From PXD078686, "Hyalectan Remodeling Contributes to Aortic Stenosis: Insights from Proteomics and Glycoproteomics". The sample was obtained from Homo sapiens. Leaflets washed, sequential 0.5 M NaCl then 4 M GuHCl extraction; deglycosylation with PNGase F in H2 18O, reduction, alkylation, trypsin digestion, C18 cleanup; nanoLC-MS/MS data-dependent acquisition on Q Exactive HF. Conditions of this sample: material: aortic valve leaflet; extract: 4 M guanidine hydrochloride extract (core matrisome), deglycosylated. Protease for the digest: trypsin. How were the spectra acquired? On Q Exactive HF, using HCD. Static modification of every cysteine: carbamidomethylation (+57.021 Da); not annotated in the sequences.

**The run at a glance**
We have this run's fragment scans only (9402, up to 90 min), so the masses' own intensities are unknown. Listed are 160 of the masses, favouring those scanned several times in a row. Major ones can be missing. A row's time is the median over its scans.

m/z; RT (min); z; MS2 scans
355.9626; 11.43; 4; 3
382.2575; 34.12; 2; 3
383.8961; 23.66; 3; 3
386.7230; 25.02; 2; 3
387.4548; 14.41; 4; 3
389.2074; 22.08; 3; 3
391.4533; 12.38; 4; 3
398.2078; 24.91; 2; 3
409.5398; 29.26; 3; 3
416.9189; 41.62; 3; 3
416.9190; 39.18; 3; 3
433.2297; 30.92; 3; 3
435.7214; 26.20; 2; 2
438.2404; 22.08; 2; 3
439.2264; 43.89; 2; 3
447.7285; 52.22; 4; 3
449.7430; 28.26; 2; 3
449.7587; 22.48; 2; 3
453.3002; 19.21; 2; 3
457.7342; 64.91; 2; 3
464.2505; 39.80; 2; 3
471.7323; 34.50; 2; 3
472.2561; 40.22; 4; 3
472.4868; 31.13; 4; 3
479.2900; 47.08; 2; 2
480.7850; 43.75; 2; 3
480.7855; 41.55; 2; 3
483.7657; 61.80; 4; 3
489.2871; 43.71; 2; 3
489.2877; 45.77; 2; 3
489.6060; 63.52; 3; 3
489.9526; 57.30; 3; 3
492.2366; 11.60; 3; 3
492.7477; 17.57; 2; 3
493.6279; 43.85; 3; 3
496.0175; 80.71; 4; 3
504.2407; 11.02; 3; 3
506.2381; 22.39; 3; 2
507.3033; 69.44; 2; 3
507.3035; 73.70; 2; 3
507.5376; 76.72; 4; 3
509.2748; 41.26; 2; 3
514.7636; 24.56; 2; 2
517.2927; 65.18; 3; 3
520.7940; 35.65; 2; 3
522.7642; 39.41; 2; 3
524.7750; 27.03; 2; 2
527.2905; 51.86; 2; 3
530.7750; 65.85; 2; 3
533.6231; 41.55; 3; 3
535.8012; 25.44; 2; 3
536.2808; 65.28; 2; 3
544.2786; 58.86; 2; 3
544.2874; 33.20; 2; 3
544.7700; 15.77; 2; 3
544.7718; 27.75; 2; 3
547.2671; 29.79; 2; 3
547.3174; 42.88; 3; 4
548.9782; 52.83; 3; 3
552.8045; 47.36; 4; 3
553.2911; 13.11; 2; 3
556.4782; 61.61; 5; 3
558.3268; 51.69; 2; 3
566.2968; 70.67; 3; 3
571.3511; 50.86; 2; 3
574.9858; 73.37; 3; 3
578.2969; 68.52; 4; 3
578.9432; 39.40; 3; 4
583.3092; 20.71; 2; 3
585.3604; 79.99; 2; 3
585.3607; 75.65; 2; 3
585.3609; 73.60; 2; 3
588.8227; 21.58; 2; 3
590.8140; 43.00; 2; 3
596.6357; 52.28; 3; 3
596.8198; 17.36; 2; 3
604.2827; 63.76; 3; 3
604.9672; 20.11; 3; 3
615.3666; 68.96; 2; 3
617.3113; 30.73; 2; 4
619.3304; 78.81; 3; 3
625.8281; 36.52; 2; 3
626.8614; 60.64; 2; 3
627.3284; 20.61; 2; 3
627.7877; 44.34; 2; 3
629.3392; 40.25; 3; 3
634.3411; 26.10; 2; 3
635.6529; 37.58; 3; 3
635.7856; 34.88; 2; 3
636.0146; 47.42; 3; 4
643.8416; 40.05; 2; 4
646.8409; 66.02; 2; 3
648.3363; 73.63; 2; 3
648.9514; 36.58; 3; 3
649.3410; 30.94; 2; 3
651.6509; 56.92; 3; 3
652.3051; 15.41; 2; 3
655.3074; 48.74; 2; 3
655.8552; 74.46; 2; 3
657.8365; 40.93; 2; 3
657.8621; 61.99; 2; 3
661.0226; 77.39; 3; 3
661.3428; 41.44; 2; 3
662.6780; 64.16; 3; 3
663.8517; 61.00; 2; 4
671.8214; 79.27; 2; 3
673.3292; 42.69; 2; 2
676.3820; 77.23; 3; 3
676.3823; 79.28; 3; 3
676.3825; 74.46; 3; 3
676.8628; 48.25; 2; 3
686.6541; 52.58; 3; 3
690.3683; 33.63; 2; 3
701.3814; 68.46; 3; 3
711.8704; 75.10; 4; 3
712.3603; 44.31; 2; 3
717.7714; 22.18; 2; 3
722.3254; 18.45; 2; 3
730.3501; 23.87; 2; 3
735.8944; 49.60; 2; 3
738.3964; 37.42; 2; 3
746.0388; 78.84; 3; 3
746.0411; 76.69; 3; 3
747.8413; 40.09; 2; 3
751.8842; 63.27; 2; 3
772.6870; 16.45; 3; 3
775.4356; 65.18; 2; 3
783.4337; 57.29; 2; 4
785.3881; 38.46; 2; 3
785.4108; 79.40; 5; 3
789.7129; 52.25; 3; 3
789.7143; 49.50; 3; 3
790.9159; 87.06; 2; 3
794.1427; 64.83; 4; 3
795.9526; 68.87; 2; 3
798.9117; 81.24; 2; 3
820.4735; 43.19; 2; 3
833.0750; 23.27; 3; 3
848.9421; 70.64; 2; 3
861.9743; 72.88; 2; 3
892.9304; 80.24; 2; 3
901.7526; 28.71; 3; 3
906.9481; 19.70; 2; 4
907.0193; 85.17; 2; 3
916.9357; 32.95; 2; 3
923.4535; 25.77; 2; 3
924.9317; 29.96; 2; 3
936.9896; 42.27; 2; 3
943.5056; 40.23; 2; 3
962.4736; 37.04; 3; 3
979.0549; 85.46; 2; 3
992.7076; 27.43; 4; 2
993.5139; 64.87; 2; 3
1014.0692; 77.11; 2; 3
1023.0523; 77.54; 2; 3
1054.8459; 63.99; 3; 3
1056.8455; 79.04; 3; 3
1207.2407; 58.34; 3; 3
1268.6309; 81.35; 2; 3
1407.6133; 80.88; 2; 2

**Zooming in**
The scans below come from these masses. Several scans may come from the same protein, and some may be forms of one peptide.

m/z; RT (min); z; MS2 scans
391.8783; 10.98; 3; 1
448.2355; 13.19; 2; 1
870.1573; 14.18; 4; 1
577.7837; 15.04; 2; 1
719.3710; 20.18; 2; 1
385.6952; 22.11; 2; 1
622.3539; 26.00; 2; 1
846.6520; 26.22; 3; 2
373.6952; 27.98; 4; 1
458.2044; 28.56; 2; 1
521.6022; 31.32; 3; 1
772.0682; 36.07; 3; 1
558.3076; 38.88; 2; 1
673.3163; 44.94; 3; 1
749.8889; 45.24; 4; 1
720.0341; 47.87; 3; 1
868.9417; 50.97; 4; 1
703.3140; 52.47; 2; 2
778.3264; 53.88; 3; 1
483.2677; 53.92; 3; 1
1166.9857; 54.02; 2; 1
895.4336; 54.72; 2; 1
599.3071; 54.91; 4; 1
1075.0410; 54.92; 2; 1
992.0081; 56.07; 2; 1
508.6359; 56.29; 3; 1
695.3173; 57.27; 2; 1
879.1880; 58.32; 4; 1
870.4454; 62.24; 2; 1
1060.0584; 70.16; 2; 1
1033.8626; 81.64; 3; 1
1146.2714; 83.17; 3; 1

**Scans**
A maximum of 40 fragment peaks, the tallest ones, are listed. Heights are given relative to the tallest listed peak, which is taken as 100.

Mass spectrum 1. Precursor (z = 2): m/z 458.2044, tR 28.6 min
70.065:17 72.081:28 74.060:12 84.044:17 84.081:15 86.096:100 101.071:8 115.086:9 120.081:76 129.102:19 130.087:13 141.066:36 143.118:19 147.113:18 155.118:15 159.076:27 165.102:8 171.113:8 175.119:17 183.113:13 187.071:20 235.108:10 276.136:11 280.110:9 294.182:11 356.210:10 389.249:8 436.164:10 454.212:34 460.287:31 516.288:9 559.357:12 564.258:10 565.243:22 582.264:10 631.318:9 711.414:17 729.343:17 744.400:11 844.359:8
Interpreted peaks: 147.11 (y1 +K); 294.18 (y2 +F); 454.21 (y3 +C); 582.26 (y4 +Q); 729.34 (y5 +F); 844.36 (y6 +D); 187.07 (b2 +AD); 129.10 (y1-H2O); 130.09 (y1-NH3); 564.26 (y4-H2O); 565.24 (y4-NH3); 159.08 (a2); 436.16 (internal FQC); 84.04 (Q-NH3 immonium); 84.08 (K-NH3 immonium); 101.07 (Q immonium); 120.08 (F immonium)
Proposed peptide: ADFQCFK, 99%

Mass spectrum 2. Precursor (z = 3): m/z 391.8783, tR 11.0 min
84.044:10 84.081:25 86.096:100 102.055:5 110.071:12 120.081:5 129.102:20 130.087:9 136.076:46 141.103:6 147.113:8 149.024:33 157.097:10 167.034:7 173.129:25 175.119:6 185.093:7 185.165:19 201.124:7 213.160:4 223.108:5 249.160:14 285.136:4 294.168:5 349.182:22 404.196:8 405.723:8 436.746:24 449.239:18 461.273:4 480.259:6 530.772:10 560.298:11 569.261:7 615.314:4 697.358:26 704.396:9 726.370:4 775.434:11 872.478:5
Interpreted peaks: 147.11 (y1 +K); 404.20 (y3 +PC); 560.30 (y4 +R); 697.36 (y5 +H); 349.18 (y5 2+); 405.72 (y6 2+ +I); 449.24 (y7 2+ +S); 530.77 (y8 2+ +Y); 129.10 (y1-H2O); 130.09 (y1-NH3); 249.16 (a2); 173.13 (internal SI-CO); 201.12 (internal SI); 294.17 (internal HR); 84.08 (K-NH3 immonium); 86.10 (L/I immonium); 110.07 (H immonium); 136.08 (Y immonium)
Proposed peptide: LYSIHRPCK, 99%
Probably co-isolated: VLSPADKTNVK [z=3] - 213.16 (b2); 461.27 (y4); 704.40 (y6); 775.43 (y7); 872.48 (y8)

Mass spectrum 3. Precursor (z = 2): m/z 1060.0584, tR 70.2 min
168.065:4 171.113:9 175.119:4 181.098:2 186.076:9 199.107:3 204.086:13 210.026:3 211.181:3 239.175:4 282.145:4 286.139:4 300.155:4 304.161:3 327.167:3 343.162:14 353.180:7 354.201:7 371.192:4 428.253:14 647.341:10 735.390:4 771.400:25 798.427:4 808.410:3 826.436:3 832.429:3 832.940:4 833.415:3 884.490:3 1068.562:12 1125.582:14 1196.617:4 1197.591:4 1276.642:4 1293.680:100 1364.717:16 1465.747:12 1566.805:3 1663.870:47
Interpreted peaks: 175.12 (y1 +R); 304.16 (y2 +E); 771.40 (y6); 884.49 (y7 +L); 1068.56 (y9 +PS); 1125.58 (y10 +G); 1196.62 (y11 +A); 1293.68 (y12 +P); 647.34 (y12 2+); 1364.72 (y13 +A); 1465.75 (y14 +T); 1566.81 (y15 +T); 1663.87 (y16 +P); 832.43 (y16 2+); 171.11 (b2 +GL); 286.14 (b3 +D); 343.16 (b4 +G); 826.44 (b9); 1276.64 (y12-NH3); 808.41 (b9-H2O); 181.10 (internal PT-H2O); 199.11 (internal PT); 282.15 (internal PTT-H2O); 300.16 (internal PTT); 353.18 (internal IQE-H2O); 371.19 (internal IQE)
Proposed peptide: GLDGLPTTAPAGPSLPIQEER, 99%

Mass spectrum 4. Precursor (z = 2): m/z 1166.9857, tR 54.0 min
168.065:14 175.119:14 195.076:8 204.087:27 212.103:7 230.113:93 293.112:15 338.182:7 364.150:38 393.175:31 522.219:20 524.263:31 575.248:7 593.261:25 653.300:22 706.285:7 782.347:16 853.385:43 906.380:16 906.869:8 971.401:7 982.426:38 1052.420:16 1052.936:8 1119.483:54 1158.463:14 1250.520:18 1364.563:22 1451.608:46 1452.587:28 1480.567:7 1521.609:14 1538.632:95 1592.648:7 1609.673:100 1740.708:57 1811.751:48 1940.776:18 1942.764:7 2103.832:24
Interpreted peaks: 175.12 (y1 +R); 338.18 (y2 +Y); 524.26 (y3 +W); 653.30 (y4 +E); 782.35 (y5 +E); 853.39 (y6 +A); 982.43 (y7 +E); 1119.48 (y8 +H); 1250.52 (y9 +M); 1364.56 (y10 +N); 1451.61 (y11 +S); 1538.63 (y12 +S); 1609.67 (y13 +A); 1740.71 (y14 +M); 1811.75 (y15 +A); 906.38 (y15 2+); 1940.78 (y16 +E); 2103.83 (y17 +Y); 1052.42 (y17 2+); 230.11 (b2 +TQ); 393.18 (b3 +Y); 522.22 (b4 +E); 593.26 (b5 +A); 1480.57 (b13); 1521.61 (y12-NH3); 1592.65 (y13-NH3); 212.10 (b2-H2O); 575.25 (b5-H2O); 706.29 (b6-H2O); 1452.59 (a13); 1158.46 (p-NH3 2+); 293.11 (internal YE); 364.15 (internal YEA)
Proposed peptide: TQYEAMASSNMHEAEEWYR, 99%

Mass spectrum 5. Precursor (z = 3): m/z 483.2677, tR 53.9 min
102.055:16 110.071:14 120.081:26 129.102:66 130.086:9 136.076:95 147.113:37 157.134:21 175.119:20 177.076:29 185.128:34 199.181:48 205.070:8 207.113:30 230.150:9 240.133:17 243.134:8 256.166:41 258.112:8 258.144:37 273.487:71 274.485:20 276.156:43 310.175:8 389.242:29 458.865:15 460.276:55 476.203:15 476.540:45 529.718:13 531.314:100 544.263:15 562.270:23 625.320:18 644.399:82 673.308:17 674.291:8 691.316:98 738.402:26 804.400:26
Interpreted peaks: 175.12 (y1 +R); 691.32 (y5); 804.40 (y6 +L); 644.40 (b5); 673.31 (y5-H2O); 674.29 (y5-NH3)
Proposed peptide: KRIM[+15.9949]VLDCQLR, 90%

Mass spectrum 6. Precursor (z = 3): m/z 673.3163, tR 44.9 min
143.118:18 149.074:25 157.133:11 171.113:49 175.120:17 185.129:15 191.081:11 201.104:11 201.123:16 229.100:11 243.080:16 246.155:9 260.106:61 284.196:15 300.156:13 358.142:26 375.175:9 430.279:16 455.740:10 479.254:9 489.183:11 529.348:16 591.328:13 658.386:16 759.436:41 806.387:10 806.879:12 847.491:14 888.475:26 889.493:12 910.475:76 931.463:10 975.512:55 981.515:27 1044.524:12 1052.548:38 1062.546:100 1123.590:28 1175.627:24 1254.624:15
Interpreted peaks: 910.48 (y9); 455.74 (y9 2+); 981.52 (y10 +A); 1052.55 (y11 +A); 1123.59 (y12 +A); 1254.62 (y13 +M); 806.39 (y16 2+ +PME); 260.11 (b2 +MQ); 300.16 (y3-NH3); 243.08 (b2-NH3); 358.14 (internal PME); 489.18 (internal PMEM)
Proposed peptide: MQFPMEMAAAP[+15.9949]GRP[+15.9949]GPP[+15.9949]GK, 30%

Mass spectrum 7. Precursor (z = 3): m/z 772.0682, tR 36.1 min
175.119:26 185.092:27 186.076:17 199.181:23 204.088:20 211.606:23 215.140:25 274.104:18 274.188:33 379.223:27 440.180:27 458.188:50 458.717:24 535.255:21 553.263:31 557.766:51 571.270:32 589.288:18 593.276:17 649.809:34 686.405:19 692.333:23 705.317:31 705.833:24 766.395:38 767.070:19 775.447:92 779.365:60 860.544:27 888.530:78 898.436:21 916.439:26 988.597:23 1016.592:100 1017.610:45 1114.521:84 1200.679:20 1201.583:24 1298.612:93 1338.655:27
Interpreted peaks: 175.12 (y1 +R); 692.33 (y6); 779.37 (y7 +S); 458.72 (y8 2+ +H); 1114.52 (y10 +PT); 557.77 (y10 2+); 1298.61 (y12 +PS); 649.81 (y12 2+); 775.45 (b7); 888.53 (b8 +L); 1016.59 (b9 +Q); 1200.68 (b11 +PS); 686.41 (b6-H2O); 379.22 (b7-H2O 2+); 988.60 (a9); 766.40 (p-NH3 3+); 185.09 (internal PS)
Proposed peptide: RTFVLSALQPSPTHSSSNTQR, 90%

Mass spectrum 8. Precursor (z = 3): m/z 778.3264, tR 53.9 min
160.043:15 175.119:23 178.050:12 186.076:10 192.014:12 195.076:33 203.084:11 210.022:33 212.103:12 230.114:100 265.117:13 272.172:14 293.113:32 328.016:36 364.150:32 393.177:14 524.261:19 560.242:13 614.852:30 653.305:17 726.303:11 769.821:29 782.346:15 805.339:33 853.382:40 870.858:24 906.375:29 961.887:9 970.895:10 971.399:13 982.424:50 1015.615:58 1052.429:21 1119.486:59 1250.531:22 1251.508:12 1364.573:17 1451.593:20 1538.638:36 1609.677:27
Same neutral mass as scan 4, at another charge and at about the same time. Recurring here: that scan's y8, y9, y10, y11, y12, y13, y15 2+ and y17 2+.
Interpreted peaks: 175.12 (y1 +R); 524.26 (y3 +WY); 653.31 (y4 +E); 782.35 (y5 +E); 853.38 (y6 +A); 982.42 (y7 +E); 1119.49 (y8 +H); 560.24 (y8 2+); 1250.53 (y9 +M); 1364.57 (y10 +N); 1451.59 (y11 +S); 726.30 (y11 2+); 1538.64 (y12 +S); 769.82 (y12 2+); 1609.68 (y13 +A); 805.34 (y13 2+); 870.86 (y14 2+ +M); 906.38 (y15 2+ +A); 970.90 (y16 2+ +E); 1052.43 (y17 2+ +Y); 230.11 (b2 +TQ); 393.18 (b3 +Y); 961.89 (y16-H2O 2+); 212.10 (b2-H2O); 203.08 (internal AM); 265.12 (internal YE-CO); 293.11 (internal YE); 364.15 (internal YEA); 971.40 (y16 2+ M+1)
Proposed peptide: TQYEAMASSNMHEAEEWYR, 99%

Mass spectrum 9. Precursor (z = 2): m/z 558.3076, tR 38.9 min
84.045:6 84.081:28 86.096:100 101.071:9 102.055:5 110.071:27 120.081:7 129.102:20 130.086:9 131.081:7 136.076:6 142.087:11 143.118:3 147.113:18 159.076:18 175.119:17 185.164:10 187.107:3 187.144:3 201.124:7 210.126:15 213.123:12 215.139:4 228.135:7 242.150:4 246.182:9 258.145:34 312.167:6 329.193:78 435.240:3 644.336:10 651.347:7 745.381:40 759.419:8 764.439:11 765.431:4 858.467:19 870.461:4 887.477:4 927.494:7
Interpreted peaks: 175.12 (y1 +R); 329.19 (y3 +PG); 644.34 (y6 +SLD); 745.38 (y7 +T); 858.47 (y8 +I); 159.08 (b2 +SA); 258.15 (b3 +V); 312.17 (y3-NH3); 131.08 (a2); 187.14 (internal IT-CO); 201.12 (internal SL); 215.14 (internal IT); 86.10 (L/I immonium)
Proposed peptide: SAVITSLDPGR, 99%

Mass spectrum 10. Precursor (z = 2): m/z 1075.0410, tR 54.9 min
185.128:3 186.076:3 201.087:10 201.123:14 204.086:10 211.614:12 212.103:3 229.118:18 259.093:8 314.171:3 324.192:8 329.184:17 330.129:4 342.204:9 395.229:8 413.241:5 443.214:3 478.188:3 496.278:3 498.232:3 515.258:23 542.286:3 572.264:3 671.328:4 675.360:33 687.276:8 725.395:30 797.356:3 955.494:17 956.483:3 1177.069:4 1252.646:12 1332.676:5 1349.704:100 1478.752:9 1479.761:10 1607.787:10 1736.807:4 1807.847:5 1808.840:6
Interpreted peaks: 515.26 (y4); 725.40 (y6 +PL); 955.49 (y8 +TE); 1252.65 (y11 +PTV); 1349.70 (y12 +P); 675.36 (y12 2+); 1478.75 (y13 +E); 1607.79 (y14 +E); 1736.81 (y15 +E); 1807.85 (y16 +A); 229.12 (b2 +EV); 342.20 (b3 +I); 413.24 (b4 +A); 542.29 (b5 +E); 671.33 (b6 +E); 498.23 (y4-NH3); 1332.68 (y12-NH3); 324.19 (b3-H2O); 395.23 (b4-H2O); 201.12 (a2); 185.13 (internal IA); 201.09 (internal AE); 259.09 (internal EE); 314.17 (internal IAE); 330.13 (internal AEE); 443.21 (internal IAEE); 496.28 (internal PPTVT); 1479.76 (y13 M+1); 1808.84 (y16 M+1)
Proposed peptide: EVIAEEEPPTVTEPLPENR, 99%

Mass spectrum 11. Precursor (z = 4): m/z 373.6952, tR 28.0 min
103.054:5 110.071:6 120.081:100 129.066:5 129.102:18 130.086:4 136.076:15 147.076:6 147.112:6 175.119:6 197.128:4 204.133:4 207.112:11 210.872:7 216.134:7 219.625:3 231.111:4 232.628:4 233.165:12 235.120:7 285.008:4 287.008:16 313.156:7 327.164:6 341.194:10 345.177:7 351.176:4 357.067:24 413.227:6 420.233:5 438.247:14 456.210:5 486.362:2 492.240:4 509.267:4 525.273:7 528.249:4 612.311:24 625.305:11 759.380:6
Interpreted peaks: 147.11 (y1 +K); 204.13 (y2 +G); 341.19 (y3 +H); 438.25 (y4 +P); 219.63 (y4 2+); 525.27 (y5 +S); 612.31 (y6 +S); 759.38 (y7 +F); 216.13 (b2 +SK); 345.18 (b3 +E); 492.24 (b4 +F); 129.10 (y1-H2O); 130.09 (y1-NH3); 420.23 (y4-H2O); 327.16 (b3-H2O); 235.12 (internal PH); 110.07 (H immonium); 120.08 (F immonium)
Proposed peptide: SKEFQLFSSPHGK, 99%

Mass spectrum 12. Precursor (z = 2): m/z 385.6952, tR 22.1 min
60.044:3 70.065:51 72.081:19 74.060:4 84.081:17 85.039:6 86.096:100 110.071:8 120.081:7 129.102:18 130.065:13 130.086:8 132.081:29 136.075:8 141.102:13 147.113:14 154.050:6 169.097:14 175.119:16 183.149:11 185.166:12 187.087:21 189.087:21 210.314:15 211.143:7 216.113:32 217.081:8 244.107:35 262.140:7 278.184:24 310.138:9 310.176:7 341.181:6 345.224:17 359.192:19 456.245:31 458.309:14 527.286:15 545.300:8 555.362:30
Interpreted peaks: 147.11 (y1 +K); 262.14 (y2 +D); 359.19 (y3 +P); 456.25 (y4 +P); 527.29 (y5 +A); 244.11 (b2 +GW); 129.10 (y1-H2O); 130.09 (y1-NH3); 341.18 (y3-H2O); 216.11 (a2); 310.14 (internal PPD); 70.07 (P immonium); 84.08 (K-NH3 immonium)
Proposed peptide: GWAPPDK, 99%

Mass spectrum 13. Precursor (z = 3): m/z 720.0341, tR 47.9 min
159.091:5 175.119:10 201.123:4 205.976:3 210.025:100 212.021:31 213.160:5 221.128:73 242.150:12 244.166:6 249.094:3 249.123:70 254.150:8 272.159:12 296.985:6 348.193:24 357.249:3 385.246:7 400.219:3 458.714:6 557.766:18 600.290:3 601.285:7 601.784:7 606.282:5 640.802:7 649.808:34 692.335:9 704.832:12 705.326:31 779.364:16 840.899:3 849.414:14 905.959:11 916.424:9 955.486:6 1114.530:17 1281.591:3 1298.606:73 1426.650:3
Against scan 7, this peptide measures about 156.10 Da lighter. The peaks in common include that scan's y1, y6, y7, y8 2+, y10, y10 2+, y12 and y12 2+.
Interpreted peaks: 175.12 (y1 +R); 692.34 (y6); 779.36 (y7 +S); 916.42 (y8 +H); 458.71 (y8 2+); 1114.53 (y10 +PT); 557.77 (y10 2+); 601.29 (y11 2+ +S); 1298.61 (y12 +P); 649.81 (y12 2+); 1426.65 (y13 +Q); 849.41 (y16 2+ +SAL); 905.96 (y17 2+ +L); 955.49 (y18 2+ +V); 249.12 (b2 +TF); 348.19 (b3 +V); 1281.59 (y12-NH3); 640.80 (y12-H2O 2+); 704.83 (y13-H2O 2+); 705.33 (y13-NH3 2+); 840.90 (y16-NH3 2+); 221.13 (a2); 201.12 (internal LS); 213.16 (internal VL); 242.15 (internal LQ); 254.15 (internal LSA-H2O); 272.16 (internal LSA); 385.25 (internal LSAL); 400.22 (internal SALQ); 601.78 (y11 2+ M+1)
Proposed peptide: TFVLSALQPSPTHSSSNTQR, 99%

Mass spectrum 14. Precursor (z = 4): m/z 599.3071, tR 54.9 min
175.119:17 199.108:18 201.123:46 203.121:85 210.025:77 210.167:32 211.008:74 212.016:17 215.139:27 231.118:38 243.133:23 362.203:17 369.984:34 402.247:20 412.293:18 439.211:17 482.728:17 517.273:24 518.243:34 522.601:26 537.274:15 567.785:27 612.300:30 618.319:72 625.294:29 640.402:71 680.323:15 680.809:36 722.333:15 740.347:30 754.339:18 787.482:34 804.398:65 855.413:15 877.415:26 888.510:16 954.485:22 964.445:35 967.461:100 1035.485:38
Interpreted peaks: 362.20 (y3 +SQK); 612.30 (y5 +SY); 740.35 (y6 +Q); 877.42 (y7 +H); 439.21 (y7 2+); 964.45 (y8 +S); 482.73 (y8 2+); 1035.49 (y9 +A); 518.24 (y9 2+); 567.79 (y10 2+ +V); 625.29 (y11 2+ +D); 412.29 (b4); 640.40 (b6 +LD); 787.48 (b7 +F); 888.51 (b8 +T); 680.32 (y12-H2O 2+); 680.81 (y12-NH3 2+)
Proposed peptide: KLGILDFTEQDVASHQSYSQK, 90%
Probably co-isolated: MVYWTDVAGR [z=2] - 175.12 (y1); 231.12 (b2); 402.25 (y4); 517.27 (y5); 618.32 (y6); 804.40 (y7); 967.46 (y8)

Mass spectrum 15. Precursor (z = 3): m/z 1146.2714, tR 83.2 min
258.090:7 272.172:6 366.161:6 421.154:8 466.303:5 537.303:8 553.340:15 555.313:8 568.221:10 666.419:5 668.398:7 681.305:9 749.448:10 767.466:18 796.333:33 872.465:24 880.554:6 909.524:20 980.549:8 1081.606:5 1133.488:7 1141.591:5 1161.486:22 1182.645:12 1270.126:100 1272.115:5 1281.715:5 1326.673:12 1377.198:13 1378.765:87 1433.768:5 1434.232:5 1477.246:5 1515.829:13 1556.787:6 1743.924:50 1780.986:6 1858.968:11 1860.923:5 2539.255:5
Interpreted peaks: 272.17 (y2 +PR); 553.34 (y5 +PLA); 909.52 (y9); 980.55 (y10 +A); 1081.61 (y11 +T); 1182.65 (y12 +T); 1281.72 (y13 +V); 1378.77 (y14 +P); 1515.83 (y15 +H); 1743.92 (y17 +PM); 872.47 (y17 2+); 1858.97 (y18 +D); 1141.59 (y21 2+ +YFI); 2539.26 (y23 +PC); 1270.13 (y23 2+); 1326.67 (y24 2+ +I); 1377.20 (y25 2+ +T); 1477.25 (y27 2+ +SL); 466.30 (b5-H2O); 666.42 (b7-H2O); 767.47 (b8-H2O); 880.55 (b9-H2O); 258.09 (internal PC); 366.16 (internal PMH); 421.15 (internal PCY); 568.22 (internal PCYF); 681.31 (internal PCYFI); 796.33 (internal PCYFID)
Proposed peptide: VLLGTSLTIPCYFIDPMHPVTTAPSTAPLAPR, 99%

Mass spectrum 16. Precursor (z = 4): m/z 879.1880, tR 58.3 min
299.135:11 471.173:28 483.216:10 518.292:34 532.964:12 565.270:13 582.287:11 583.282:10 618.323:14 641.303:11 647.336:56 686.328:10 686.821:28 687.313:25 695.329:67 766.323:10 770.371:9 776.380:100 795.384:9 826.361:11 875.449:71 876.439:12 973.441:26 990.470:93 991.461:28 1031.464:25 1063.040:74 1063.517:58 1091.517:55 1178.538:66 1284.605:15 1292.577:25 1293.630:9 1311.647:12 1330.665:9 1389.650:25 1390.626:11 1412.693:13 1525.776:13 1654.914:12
Interpreted peaks: 518.29 (y4); 647.34 (y5 +E); 776.38 (y6 +E); 875.45 (y7 +V); 990.47 (y8 +D); 1091.52 (y9 +T); 1178.54 (y10 +S); 1292.58 (y11 +N); 1389.65 (y12 +P); 695.33 (y12 2+); 1654.91 (b15); 1063.04 (b19 2+); 973.44 (y8-NH3); 686.33 (y12-H2O 2+); 686.82 (y12-NH3 2+); 483.22 (b5-H2O); 582.29 (b6-H2O); 1311.65 (b24-NH3 2+); 299.14 (internal PNS); 471.17 (internal PDEE); 618.32 (internal PTQYK)
Proposed peptide: EGLNSVIKPTQYKPVPDEEPNSTDVEETLER, 90%

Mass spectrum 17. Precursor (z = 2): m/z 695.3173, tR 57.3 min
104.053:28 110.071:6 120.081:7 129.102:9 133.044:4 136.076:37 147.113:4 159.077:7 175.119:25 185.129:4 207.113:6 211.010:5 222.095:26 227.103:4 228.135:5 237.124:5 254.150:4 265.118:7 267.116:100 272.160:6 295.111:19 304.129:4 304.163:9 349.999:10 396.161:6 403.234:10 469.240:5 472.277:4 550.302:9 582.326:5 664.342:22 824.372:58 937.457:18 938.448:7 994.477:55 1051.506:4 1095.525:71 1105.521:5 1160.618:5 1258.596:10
Interpreted peaks: 175.12 (y1 +R); 304.16 (y2 +E); 403.23 (y3 +V); 550.30 (y4 +F); 664.34 (y5 +N); 824.37 (y6 +C); 937.46 (y7 +L); 994.48 (y8 +G); 1095.53 (y9 +T); 1258.60 (y10 +Y); 295.11 (b2 +MY); 396.16 (b3 +T); 267.12 (a2); 159.08 (internal TG); 237.12 (internal YT-CO); 254.15 (internal TGL-H2O); 265.12 (internal YT); 272.16 (internal TGL); 104.05 (M immonium); 120.08 (F immonium); 133.04 (C(cam) immonium); 136.08 (Y immonium)
Proposed peptide: MYTGLCNFVER, 99%

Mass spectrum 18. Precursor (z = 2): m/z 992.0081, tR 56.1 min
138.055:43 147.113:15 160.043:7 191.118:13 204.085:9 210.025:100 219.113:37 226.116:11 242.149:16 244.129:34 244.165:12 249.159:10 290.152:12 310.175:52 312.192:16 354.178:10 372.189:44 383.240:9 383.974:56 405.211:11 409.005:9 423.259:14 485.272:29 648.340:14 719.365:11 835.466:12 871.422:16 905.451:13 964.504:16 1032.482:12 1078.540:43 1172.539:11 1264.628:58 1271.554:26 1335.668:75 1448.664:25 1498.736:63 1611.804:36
Interpreted peaks: 147.11 (y1 +K); 310.18 (y2 +Y); 423.26 (y3 +I); 835.47 (y7); 964.50 (y8 +E); 1078.54 (y9 +N); 1264.63 (y10 +W); 1335.67 (y11 +A); 1498.74 (y12 +Y); 1611.80 (y13 +L); 244.13 (b2 +DK); 372.19 (b3 +Q); 485.27 (b4 +L); 648.34 (b5 +Y); 719.37 (b6 +A); 905.45 (b7 +W); 226.12 (b2-H2O); 354.18 (b3-H2O); 242.15 (internal QL); 405.21 (internal QLY)
Proposed peptide: DKQLYAWNEGNQIIYK, 90%

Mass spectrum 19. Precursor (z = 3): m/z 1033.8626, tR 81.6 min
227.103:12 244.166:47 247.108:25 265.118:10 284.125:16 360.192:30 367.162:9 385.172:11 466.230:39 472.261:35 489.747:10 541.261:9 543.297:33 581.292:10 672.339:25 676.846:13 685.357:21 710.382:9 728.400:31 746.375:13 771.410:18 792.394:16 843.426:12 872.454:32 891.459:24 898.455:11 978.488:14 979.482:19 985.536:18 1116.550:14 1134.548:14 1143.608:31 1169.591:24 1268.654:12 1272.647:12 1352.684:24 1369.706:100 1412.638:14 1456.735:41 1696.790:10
Interpreted peaks: 244.17 (y2 +PK); 472.26 (y4 +PM); 543.30 (y5 +A); 672.34 (y6 +E); 771.41 (y7 +V); 872.45 (y8 +T); 985.54 (y9 +L); 1143.61 (y11 +GT); 1272.65 (y12 +E); 1369.71 (y13 +P); 685.36 (y13 2+); 1456.74 (y14 +S); 265.12 (b2 +YT); 728.40 (b7); 843.43 (b8 +D); 1169.59 (b11 +PTQ); 1268.65 (b12 +V); 1352.68 (y13-NH3); 676.85 (y13-NH3 2+); 247.11 (b2-H2O); 360.19 (b3-H2O); 710.38 (b7-H2O); 227.10 (internal PE); 284.13 (internal PEG); 385.17 (internal PEGT); 466.23 (internal PPGVD)
Proposed peptide: YTLPPGVDPTQVSSSLSPEGTLTVEAPMPK with an M+1 precursor, 90%

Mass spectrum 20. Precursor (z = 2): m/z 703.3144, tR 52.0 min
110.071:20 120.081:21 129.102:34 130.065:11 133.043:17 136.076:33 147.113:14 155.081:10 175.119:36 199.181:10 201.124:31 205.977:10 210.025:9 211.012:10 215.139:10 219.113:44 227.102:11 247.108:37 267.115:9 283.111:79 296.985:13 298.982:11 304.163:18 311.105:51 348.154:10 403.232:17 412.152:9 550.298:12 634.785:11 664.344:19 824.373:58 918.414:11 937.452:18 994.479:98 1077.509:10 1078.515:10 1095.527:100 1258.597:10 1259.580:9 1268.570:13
Against scan 17, the neutral mass is about 15.99 Da heavier. Recurring here: that scan's y3, y4, y5, y6, y7, y8, y9 and y10. Moved by the same mass: that scan's b2 to 311.11, b3 to 412.15.
Interpreted peaks: 175.12 (y1 +R); 304.16 (y2 +E); 403.23 (y3 +V); 550.30 (y4 +F); 664.34 (y5 +N); 824.37 (y6 +C); 937.45 (y7 +L); 994.48 (y8 +G); 1095.53 (y9 +T); 1258.60 (y10 +Y); 311.11 (b2 +M[+15.9949]Y); 412.15 (b3 +T); 1077.51 (y9-H2O); 1078.52 (y9-NH3); 247.11 (b2-CH4SO); 348.15 (b3-CH4SO); 283.11 (a2); 120.08 (F immonium); 133.04 (C(cam) immonium); 136.08 (Y immonium)
Proposed peptide: M[+15.9949]YTGLCNFVER, 99%

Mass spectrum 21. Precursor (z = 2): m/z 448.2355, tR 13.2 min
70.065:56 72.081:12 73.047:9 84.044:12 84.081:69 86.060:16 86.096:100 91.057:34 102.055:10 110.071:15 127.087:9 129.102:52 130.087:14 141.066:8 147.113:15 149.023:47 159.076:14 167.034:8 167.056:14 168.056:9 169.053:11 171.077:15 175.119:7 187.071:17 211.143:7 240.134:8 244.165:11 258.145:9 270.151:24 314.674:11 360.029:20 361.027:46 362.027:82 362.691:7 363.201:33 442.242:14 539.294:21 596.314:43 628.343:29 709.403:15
Interpreted peaks: 175.12 (y1 +R); 442.24 (y4 +P[+15.9949]GP); 539.29 (y5 +P); 270.15 (y5 2+); 596.31 (y6 +G); 709.40 (y7 +I); 187.07 (b2 +GE); 159.08 (a2); 70.07 (P immonium); 84.04 (E-H2O immonium); 86.10 (L/I immonium); 102.06 (E immonium)
Proposed peptide: GEIGPP[+15.9949]GPR, 70%

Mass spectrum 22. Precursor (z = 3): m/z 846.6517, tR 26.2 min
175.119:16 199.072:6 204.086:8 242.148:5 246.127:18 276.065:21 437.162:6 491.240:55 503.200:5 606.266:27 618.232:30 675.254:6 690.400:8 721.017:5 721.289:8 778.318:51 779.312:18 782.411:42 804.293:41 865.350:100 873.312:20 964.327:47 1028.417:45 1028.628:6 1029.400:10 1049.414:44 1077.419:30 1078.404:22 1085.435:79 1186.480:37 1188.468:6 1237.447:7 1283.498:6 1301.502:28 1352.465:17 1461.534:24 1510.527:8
Interpreted peaks: 175.12 (y1 +R); 491.24 (y4 +CGV); 246.13 (y4 2+); 606.27 (y5 +D); 721.29 (y6 +D); 778.32 (y7 +G); 865.35 (y8 +S); 1028.42 (y9 +Y); 1085.44 (y10 +G); 1186.48 (y11 +T); 1301.50 (y12 +D); 1461.53 (y13 +C); 503.20 (b4); 618.23 (b5 +D); 675.25 (b6 +G); 804.29 (b7 +E); 964.33 (b8 +C); 1077.42 (b9 +I); 1237.45 (b10 +C); 1352.47 (b11 +D); 1510.53 (b13 +TG); 1283.50 (y12-H2O); 779.31 (y14-NH3 2+); 1049.41 (a9); 276.07 (internal CD)
Proposed peptide: GRCEDGECICDTGYSGDDCGVR, 99%

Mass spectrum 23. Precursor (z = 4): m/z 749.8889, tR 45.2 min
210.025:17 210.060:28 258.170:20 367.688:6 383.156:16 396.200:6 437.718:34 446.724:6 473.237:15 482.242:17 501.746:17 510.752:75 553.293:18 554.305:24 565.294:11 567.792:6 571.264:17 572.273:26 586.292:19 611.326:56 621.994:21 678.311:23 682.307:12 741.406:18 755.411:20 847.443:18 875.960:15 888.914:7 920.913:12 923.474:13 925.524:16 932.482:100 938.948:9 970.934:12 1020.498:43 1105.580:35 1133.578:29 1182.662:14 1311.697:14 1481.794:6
Interpreted peaks: none
Proposed peptide: unidentified

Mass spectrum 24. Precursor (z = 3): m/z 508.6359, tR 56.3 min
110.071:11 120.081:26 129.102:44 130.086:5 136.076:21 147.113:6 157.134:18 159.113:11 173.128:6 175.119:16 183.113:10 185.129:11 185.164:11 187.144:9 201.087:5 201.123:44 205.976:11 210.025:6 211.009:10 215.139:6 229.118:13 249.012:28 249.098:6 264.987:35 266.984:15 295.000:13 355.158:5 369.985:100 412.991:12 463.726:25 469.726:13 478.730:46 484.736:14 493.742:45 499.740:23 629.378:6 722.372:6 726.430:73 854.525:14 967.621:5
Interpreted peaks: 175.12 (y1 +R); 629.38 (y5); 726.43 (y6 +P); 854.53 (y7 +K); 185.13 (b2 +IA); 157.13 (a2); 120.08 (F immonium)
Proposed peptide: IAEAATLKPPPFLR, 90%

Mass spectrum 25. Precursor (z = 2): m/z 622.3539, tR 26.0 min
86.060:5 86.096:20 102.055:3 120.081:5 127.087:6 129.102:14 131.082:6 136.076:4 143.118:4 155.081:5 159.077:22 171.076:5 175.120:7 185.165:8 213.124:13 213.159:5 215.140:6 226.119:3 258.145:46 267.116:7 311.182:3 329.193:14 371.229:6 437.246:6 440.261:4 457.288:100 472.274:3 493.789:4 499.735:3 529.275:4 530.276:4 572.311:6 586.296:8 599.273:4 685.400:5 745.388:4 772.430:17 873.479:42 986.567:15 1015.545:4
Relative to scan 9, this peptide measures about 128.09 Da heavier. The peaks in common include that scan's b2 and b3. Moved by the same mass: scan 9's y3 to 457.29 (y4 here), y6 to 772.43 (y7 here), y7 to 873.48 (y8 here), y8 to 986.57 (y9 here).
Interpreted peaks: 457.29 (y4); 572.31 (y5 +D); 685.40 (y6 +L); 772.43 (y7 +S); 873.48 (y8 +T); 437.25 (y8 2+); 986.57 (y9 +I); 493.79 (y9 2+); 159.08 (b2 +SA); 258.15 (b3 +V); 371.23 (b4 +I); 472.27 (b5 +T); 129.10 (y1-H2O); 440.26 (y4-NH3); 131.08 (a2); 127.09 (internal PG-CO); 155.08 (internal PG); 185.17 (internal VI-CO); 213.16 (internal VI); 215.14 (internal IT); 311.18 (internal PGR); 86.10 (L/I immonium)
Proposed peptide: SAVITSLDPGRK, 99%

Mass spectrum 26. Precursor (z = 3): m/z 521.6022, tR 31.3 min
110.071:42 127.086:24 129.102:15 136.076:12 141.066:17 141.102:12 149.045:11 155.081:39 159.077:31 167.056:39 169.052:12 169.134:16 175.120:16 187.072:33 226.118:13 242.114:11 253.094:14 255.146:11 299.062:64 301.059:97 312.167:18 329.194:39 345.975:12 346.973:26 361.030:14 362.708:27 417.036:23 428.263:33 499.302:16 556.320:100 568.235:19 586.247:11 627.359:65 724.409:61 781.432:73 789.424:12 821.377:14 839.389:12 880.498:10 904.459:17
Interpreted peaks: 175.12 (y1 +R); 329.19 (y3 +GP); 428.26 (y4 +V); 499.30 (y5 +A); 556.32 (y6 +G); 627.36 (y7 +A); 724.41 (y8 +P); 362.71 (y8 2+); 781.43 (y9 +G); 880.50 (y10 +V); 187.07 (b2 +GE); 586.25 (b7); 839.39 (b10 +PVG); 255.15 (y2-NH3); 312.17 (y3-NH3); 568.24 (b7-H2O); 821.38 (b10-H2O); 159.08 (a2); 127.09 (internal GP-CO); 155.08 (internal GP); 226.12 (internal GPA); 242.11 (internal GPS)
Proposed peptide: GETGPSGPVGPAGAVGPR, 99%

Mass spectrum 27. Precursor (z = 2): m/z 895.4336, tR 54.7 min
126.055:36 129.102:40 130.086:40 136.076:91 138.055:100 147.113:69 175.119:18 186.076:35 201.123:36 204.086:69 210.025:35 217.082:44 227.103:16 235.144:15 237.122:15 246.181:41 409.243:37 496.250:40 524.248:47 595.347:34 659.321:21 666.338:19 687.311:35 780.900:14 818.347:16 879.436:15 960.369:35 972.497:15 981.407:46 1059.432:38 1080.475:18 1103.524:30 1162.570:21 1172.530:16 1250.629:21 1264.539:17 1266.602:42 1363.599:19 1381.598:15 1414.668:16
Interpreted peaks: 147.11 (y1 +K); 246.18 (y2 +V); 409.24 (y3 +Y); 595.35 (y5 +SV); 972.50 (y8 +YVD); 1103.52 (y9 +M); 1266.60 (y10 +Y); 217.08 (b2 +SE); 524.25 (b5 +LGH); 687.31 (b6 +Y); 818.35 (b7 +M); 981.41 (b8 +Y); 1080.48 (b9 +V); 1381.60 (b12 +DSV); 129.10 (y1-H2O); 130.09 (y1-NH3); 1264.54 (b11-H2O); 1363.60 (b12-H2O); 496.25 (a5); 136.08 (Y immonium)
Proposed peptide: SELGHYMYVDSVYVK, 90%

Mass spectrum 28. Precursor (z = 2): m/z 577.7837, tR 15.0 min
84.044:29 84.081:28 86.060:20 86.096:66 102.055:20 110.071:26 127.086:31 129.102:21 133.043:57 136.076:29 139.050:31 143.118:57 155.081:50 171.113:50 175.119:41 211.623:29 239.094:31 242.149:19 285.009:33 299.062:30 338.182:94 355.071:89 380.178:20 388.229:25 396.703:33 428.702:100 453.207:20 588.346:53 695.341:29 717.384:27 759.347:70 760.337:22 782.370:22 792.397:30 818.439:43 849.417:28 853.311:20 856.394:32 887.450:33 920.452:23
Interpreted peaks: 175.12 (y1 +R); 338.18 (y2 +Y); 453.21 (y3 +D); 242.15 (b3 +ALG); 84.04 (E-H2O immonium); 86.10 (L/I immonium); 102.06 (E immonium); 110.07 (H immonium); 136.08 (Y immonium)
Proposed peptide: ALGHPEPDYR, 90%

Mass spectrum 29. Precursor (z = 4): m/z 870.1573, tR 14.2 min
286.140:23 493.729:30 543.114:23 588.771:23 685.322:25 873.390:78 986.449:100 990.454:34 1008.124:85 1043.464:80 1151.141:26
Interpreted peaks: 873.39 (y9); 986.45 (y10 +P[+15.9949]); 493.73 (y10 2+); 1043.46 (y11 +G); 1008.12 (y33 3+); 685.32 (y7-H2O); 286.14 (internal VGE)
Proposed peptide: GLVGEP[+15.9949]GPAGSKGESGNKGEP[+15.9949]GSAGPQGP[+15.9949]P[+15.9949]GPSGEEGK, 30%

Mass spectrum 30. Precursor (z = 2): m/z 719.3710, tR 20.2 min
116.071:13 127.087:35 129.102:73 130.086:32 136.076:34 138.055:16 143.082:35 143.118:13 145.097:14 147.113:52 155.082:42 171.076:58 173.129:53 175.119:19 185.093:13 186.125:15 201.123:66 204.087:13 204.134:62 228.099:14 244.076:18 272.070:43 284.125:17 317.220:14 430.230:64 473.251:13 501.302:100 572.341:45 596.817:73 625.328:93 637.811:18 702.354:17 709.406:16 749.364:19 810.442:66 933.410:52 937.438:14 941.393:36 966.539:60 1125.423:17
Interpreted peaks: 147.11 (y1 +K); 204.13 (y2 +G); 317.22 (y3 +L); 501.30 (y5 +PS); 572.34 (y6 +A); 709.41 (y7 +H); 810.44 (y8 +T); 966.54 (y10 +GV); 596.82 (y12 2+ +PE); 625.33 (y13 2+ +G); 937.44 (b10); 129.10 (y1-H2O); 130.09 (y1-NH3); 186.13 (y2-H2O); 171.08 (b2-H2O); 228.10 (b3-H2O); 127.09 (internal GP-CO); 155.08 (internal GP); 173.13 (internal VT-CO); 185.09 (internal PS); 201.12 (internal VT); 284.13 (internal GPE)
Proposed peptide: STGPEGVTHAPSLGK, 99%

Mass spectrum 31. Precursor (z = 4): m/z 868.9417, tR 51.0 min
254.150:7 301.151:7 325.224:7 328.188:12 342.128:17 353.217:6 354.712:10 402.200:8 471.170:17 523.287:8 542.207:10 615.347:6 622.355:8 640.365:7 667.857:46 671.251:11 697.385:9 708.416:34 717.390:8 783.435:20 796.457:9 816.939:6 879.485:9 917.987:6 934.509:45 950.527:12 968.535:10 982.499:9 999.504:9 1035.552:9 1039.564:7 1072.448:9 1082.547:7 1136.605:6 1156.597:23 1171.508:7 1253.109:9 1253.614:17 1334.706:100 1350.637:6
Interpreted peaks: 708.42 (y6); 354.71 (y6 2+); 934.51 (y8 +PE); 1035.55 (y9 +T); 1136.61 (y10 +T); 1334.71 (y12 +PT); 667.86 (y12 2+); 717.39 (y13 2+ +V); 816.94 (y15 2+ +QA); 917.99 (y17 2+ +TT); 982.50 (y18 2+ +E); 1082.55 (y20 2+ +EA); 1253.11 (y23 2+ +PED); 254.15 (b3 +VGP); 353.22 (b4 +V); 640.37 (b7 +STV); 697.39 (b8 +G); 796.46 (b9 +V); 968.54 (b11 +TA); 523.29 (b6-H2O); 622.36 (b7-H2O); 879.49 (b10-H2O); 950.53 (b11-H2O); 325.22 (a4); 301.15 (internal TQA); 342.13 (internal PED); 402.20 (internal TTQA); 471.17 (internal PEDE); 542.21 (internal PEDEA); 671.25 (internal PEDEAE); 1253.61 (y23 2+ M+1)
Proposed peptide: VGPVSTVGVTAPEDEAETTQAVPTTTPEPPNKPR, 90%
Probably co-isolated: DVLLPHKPYPEVSQSEPAPLETR [z=3] - 328.19 (b3); 615.35 (y5); 783.44 (y7); 999.50 (y9)

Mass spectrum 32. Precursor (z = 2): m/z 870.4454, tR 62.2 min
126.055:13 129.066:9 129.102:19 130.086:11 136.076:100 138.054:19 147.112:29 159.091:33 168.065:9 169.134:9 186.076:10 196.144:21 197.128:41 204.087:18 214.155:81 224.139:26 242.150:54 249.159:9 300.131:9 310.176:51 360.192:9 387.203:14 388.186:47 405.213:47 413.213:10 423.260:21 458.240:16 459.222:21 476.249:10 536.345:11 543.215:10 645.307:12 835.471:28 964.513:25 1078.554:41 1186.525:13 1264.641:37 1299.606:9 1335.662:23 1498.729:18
Relative to scan 18, the neutral mass is about 243.13 Da lighter. The peaks in common include that scan's y2, y3, y7, y8, y9, y10, y11 and y12. Shifted by that mass: that scan's b4 to 242.15 (b2 here), b5 to 405.21 (b3 here), b6 to 476.25 (b4 here).
Interpreted peaks: 147.11 (y1 +K); 310.18 (y2 +Y); 423.26 (y3 +I); 536.35 (y4 +I); 835.47 (y7 +GNQ); 964.51 (y8 +E); 1078.55 (y9 +N); 1264.64 (y10 +W); 1335.66 (y11 +A); 1498.73 (y12 +Y); 242.15 (b2 +QL); 405.21 (b3 +Y); 476.25 (b4 +A); 129.10 (y1-H2O); 130.09 (y1-NH3); 224.14 (b2-H2O); 387.20 (b3-H2O); 388.19 (b3-NH3); 458.24 (b4-H2O); 459.22 (b4-NH3); 645.31 (b5-NH3); 1186.53 (b10-H2O); 1299.61 (b11-H2O); 214.16 (a2); 300.13 (internal GNQ); 413.21 (internal GNQI); 136.08 (Y immonium); 159.09 (W immonium)
Proposed peptide: QLYAWNEGNQIIYK, 99%

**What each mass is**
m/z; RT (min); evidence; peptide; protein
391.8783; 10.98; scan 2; LYSIHRPCK; MFAP2
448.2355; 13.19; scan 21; GEIGPP[+15.9949]GPR (uncertain); COL5A1, if the peptide is right
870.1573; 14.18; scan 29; GLVGEP[+15.9949]GPAGSKGESGNKGEP[+15.9949]GSAGPQGP[+15.9949]P[+15.9949]GPSGEEGK (only a guess); COL1A2, if the peptide is right
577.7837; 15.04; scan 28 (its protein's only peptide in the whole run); ALGHPEPDYR; DSCAM (rests on one peptide)
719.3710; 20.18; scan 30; STGPEGVTHAPSLGK; FBLN2
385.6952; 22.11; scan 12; GWAPPDK; TIMP3
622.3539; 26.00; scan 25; SAVITSLDPGRK; TNXB
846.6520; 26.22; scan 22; GRCEDGECICDTGYSGDDCGVR; TNXB
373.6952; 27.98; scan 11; SKEFQLFSSPHGK; TF
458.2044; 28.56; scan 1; ADFQCFK; COL15A1
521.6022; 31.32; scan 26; GETGPSGPVGPAGAVGPR; COL1A2
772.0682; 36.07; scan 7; RTFVLSALQPSPTHSSSNTQR; ITIH1
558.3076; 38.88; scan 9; SAVITSLDPGR; TNXB
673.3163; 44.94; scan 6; MQFPMEMAAAP[+15.9949]GRP[+15.9949]GPP[+15.9949]GK (only a guess); COL16A1, if the peptide is right
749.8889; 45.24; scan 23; unlabelled; -
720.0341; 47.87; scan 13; TFVLSALQPSPTHSSSNTQR; ITIH1
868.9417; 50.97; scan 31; VGPVSTVGVTAPEDEAETTQAVPTTTPEPPNKPR; TNXB
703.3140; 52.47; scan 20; M[+15.9949]YTGLCNFVER; TIMP3
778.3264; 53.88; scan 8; TQYEAMASSNMHEAEEWYR; GFAP
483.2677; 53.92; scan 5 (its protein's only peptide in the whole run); KRIM[+15.9949]VLDCQLR; STXBP4 (rests on one peptide)
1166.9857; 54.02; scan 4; TQYEAMASSNMHEAEEWYR; GFAP
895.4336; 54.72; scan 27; SELGHYMYVDSVYVK; MAMDC2
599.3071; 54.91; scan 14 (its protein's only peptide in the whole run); KLGILDFTEQDVASHQSYSQK; CD34 (rests on one peptide)
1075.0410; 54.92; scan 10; EVIAEEEPPTVTEPLPENR; AKAP12
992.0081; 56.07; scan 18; DKQLYAWNEGNQIIYK; OLFML1
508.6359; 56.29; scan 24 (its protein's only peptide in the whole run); IAEAATLKPPPFLR; CHST6 (or a close relative) (rests on one peptide)
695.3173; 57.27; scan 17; MYTGLCNFVER; TIMP3
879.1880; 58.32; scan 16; EGLNSVIKPTQYKPVPDEEPNSTDVEETLER; TMOD1
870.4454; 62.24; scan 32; QLYAWNEGNQIIYK; OLFML1
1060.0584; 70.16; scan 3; GLDGLPTTAPAGPSLPIQEER; FBLN2
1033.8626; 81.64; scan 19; YTLPPGVDPTQVSSSLSPEGTLTVEAPMPK with an M+1 precursor; HSPB1
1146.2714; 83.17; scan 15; VLLGTSLTIPCYFIDPMHPVTTAPSTAPLAPR; ACAN

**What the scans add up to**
- Scans 3 and 30: 2 peptides of Fibulin-2 (FBLN2, P98095). These scans cover residues 303-323 and 350-364 of its 1184 residues.
- Scans 7 and 13: 2 peptides of Inter-alpha-trypsin inhibitor heavy chain H1 (ITIH1, P19827). These scans cover residues 641-661 of its 911 residues.
- Scans 9, 22, 25 and 31: 4 peptides of Tenascin-X (TNXB, P22105). These scans cover residues 381-402, 1114-1125 and 2813-2846 of its 4244 residues.
- Scans 12, 17 and 20: 2 peptides of Metalloproteinase inhibitor 3 (TIMP3, P35625). These scans cover residues 113-123 and 197-203 of its 211 residues.
- Scans 18 and 32: 2 peptides of Olfactomedin-like protein 1 (OLFML1, Q6UWY5). These scans cover residues 377-392 of its 402 residues.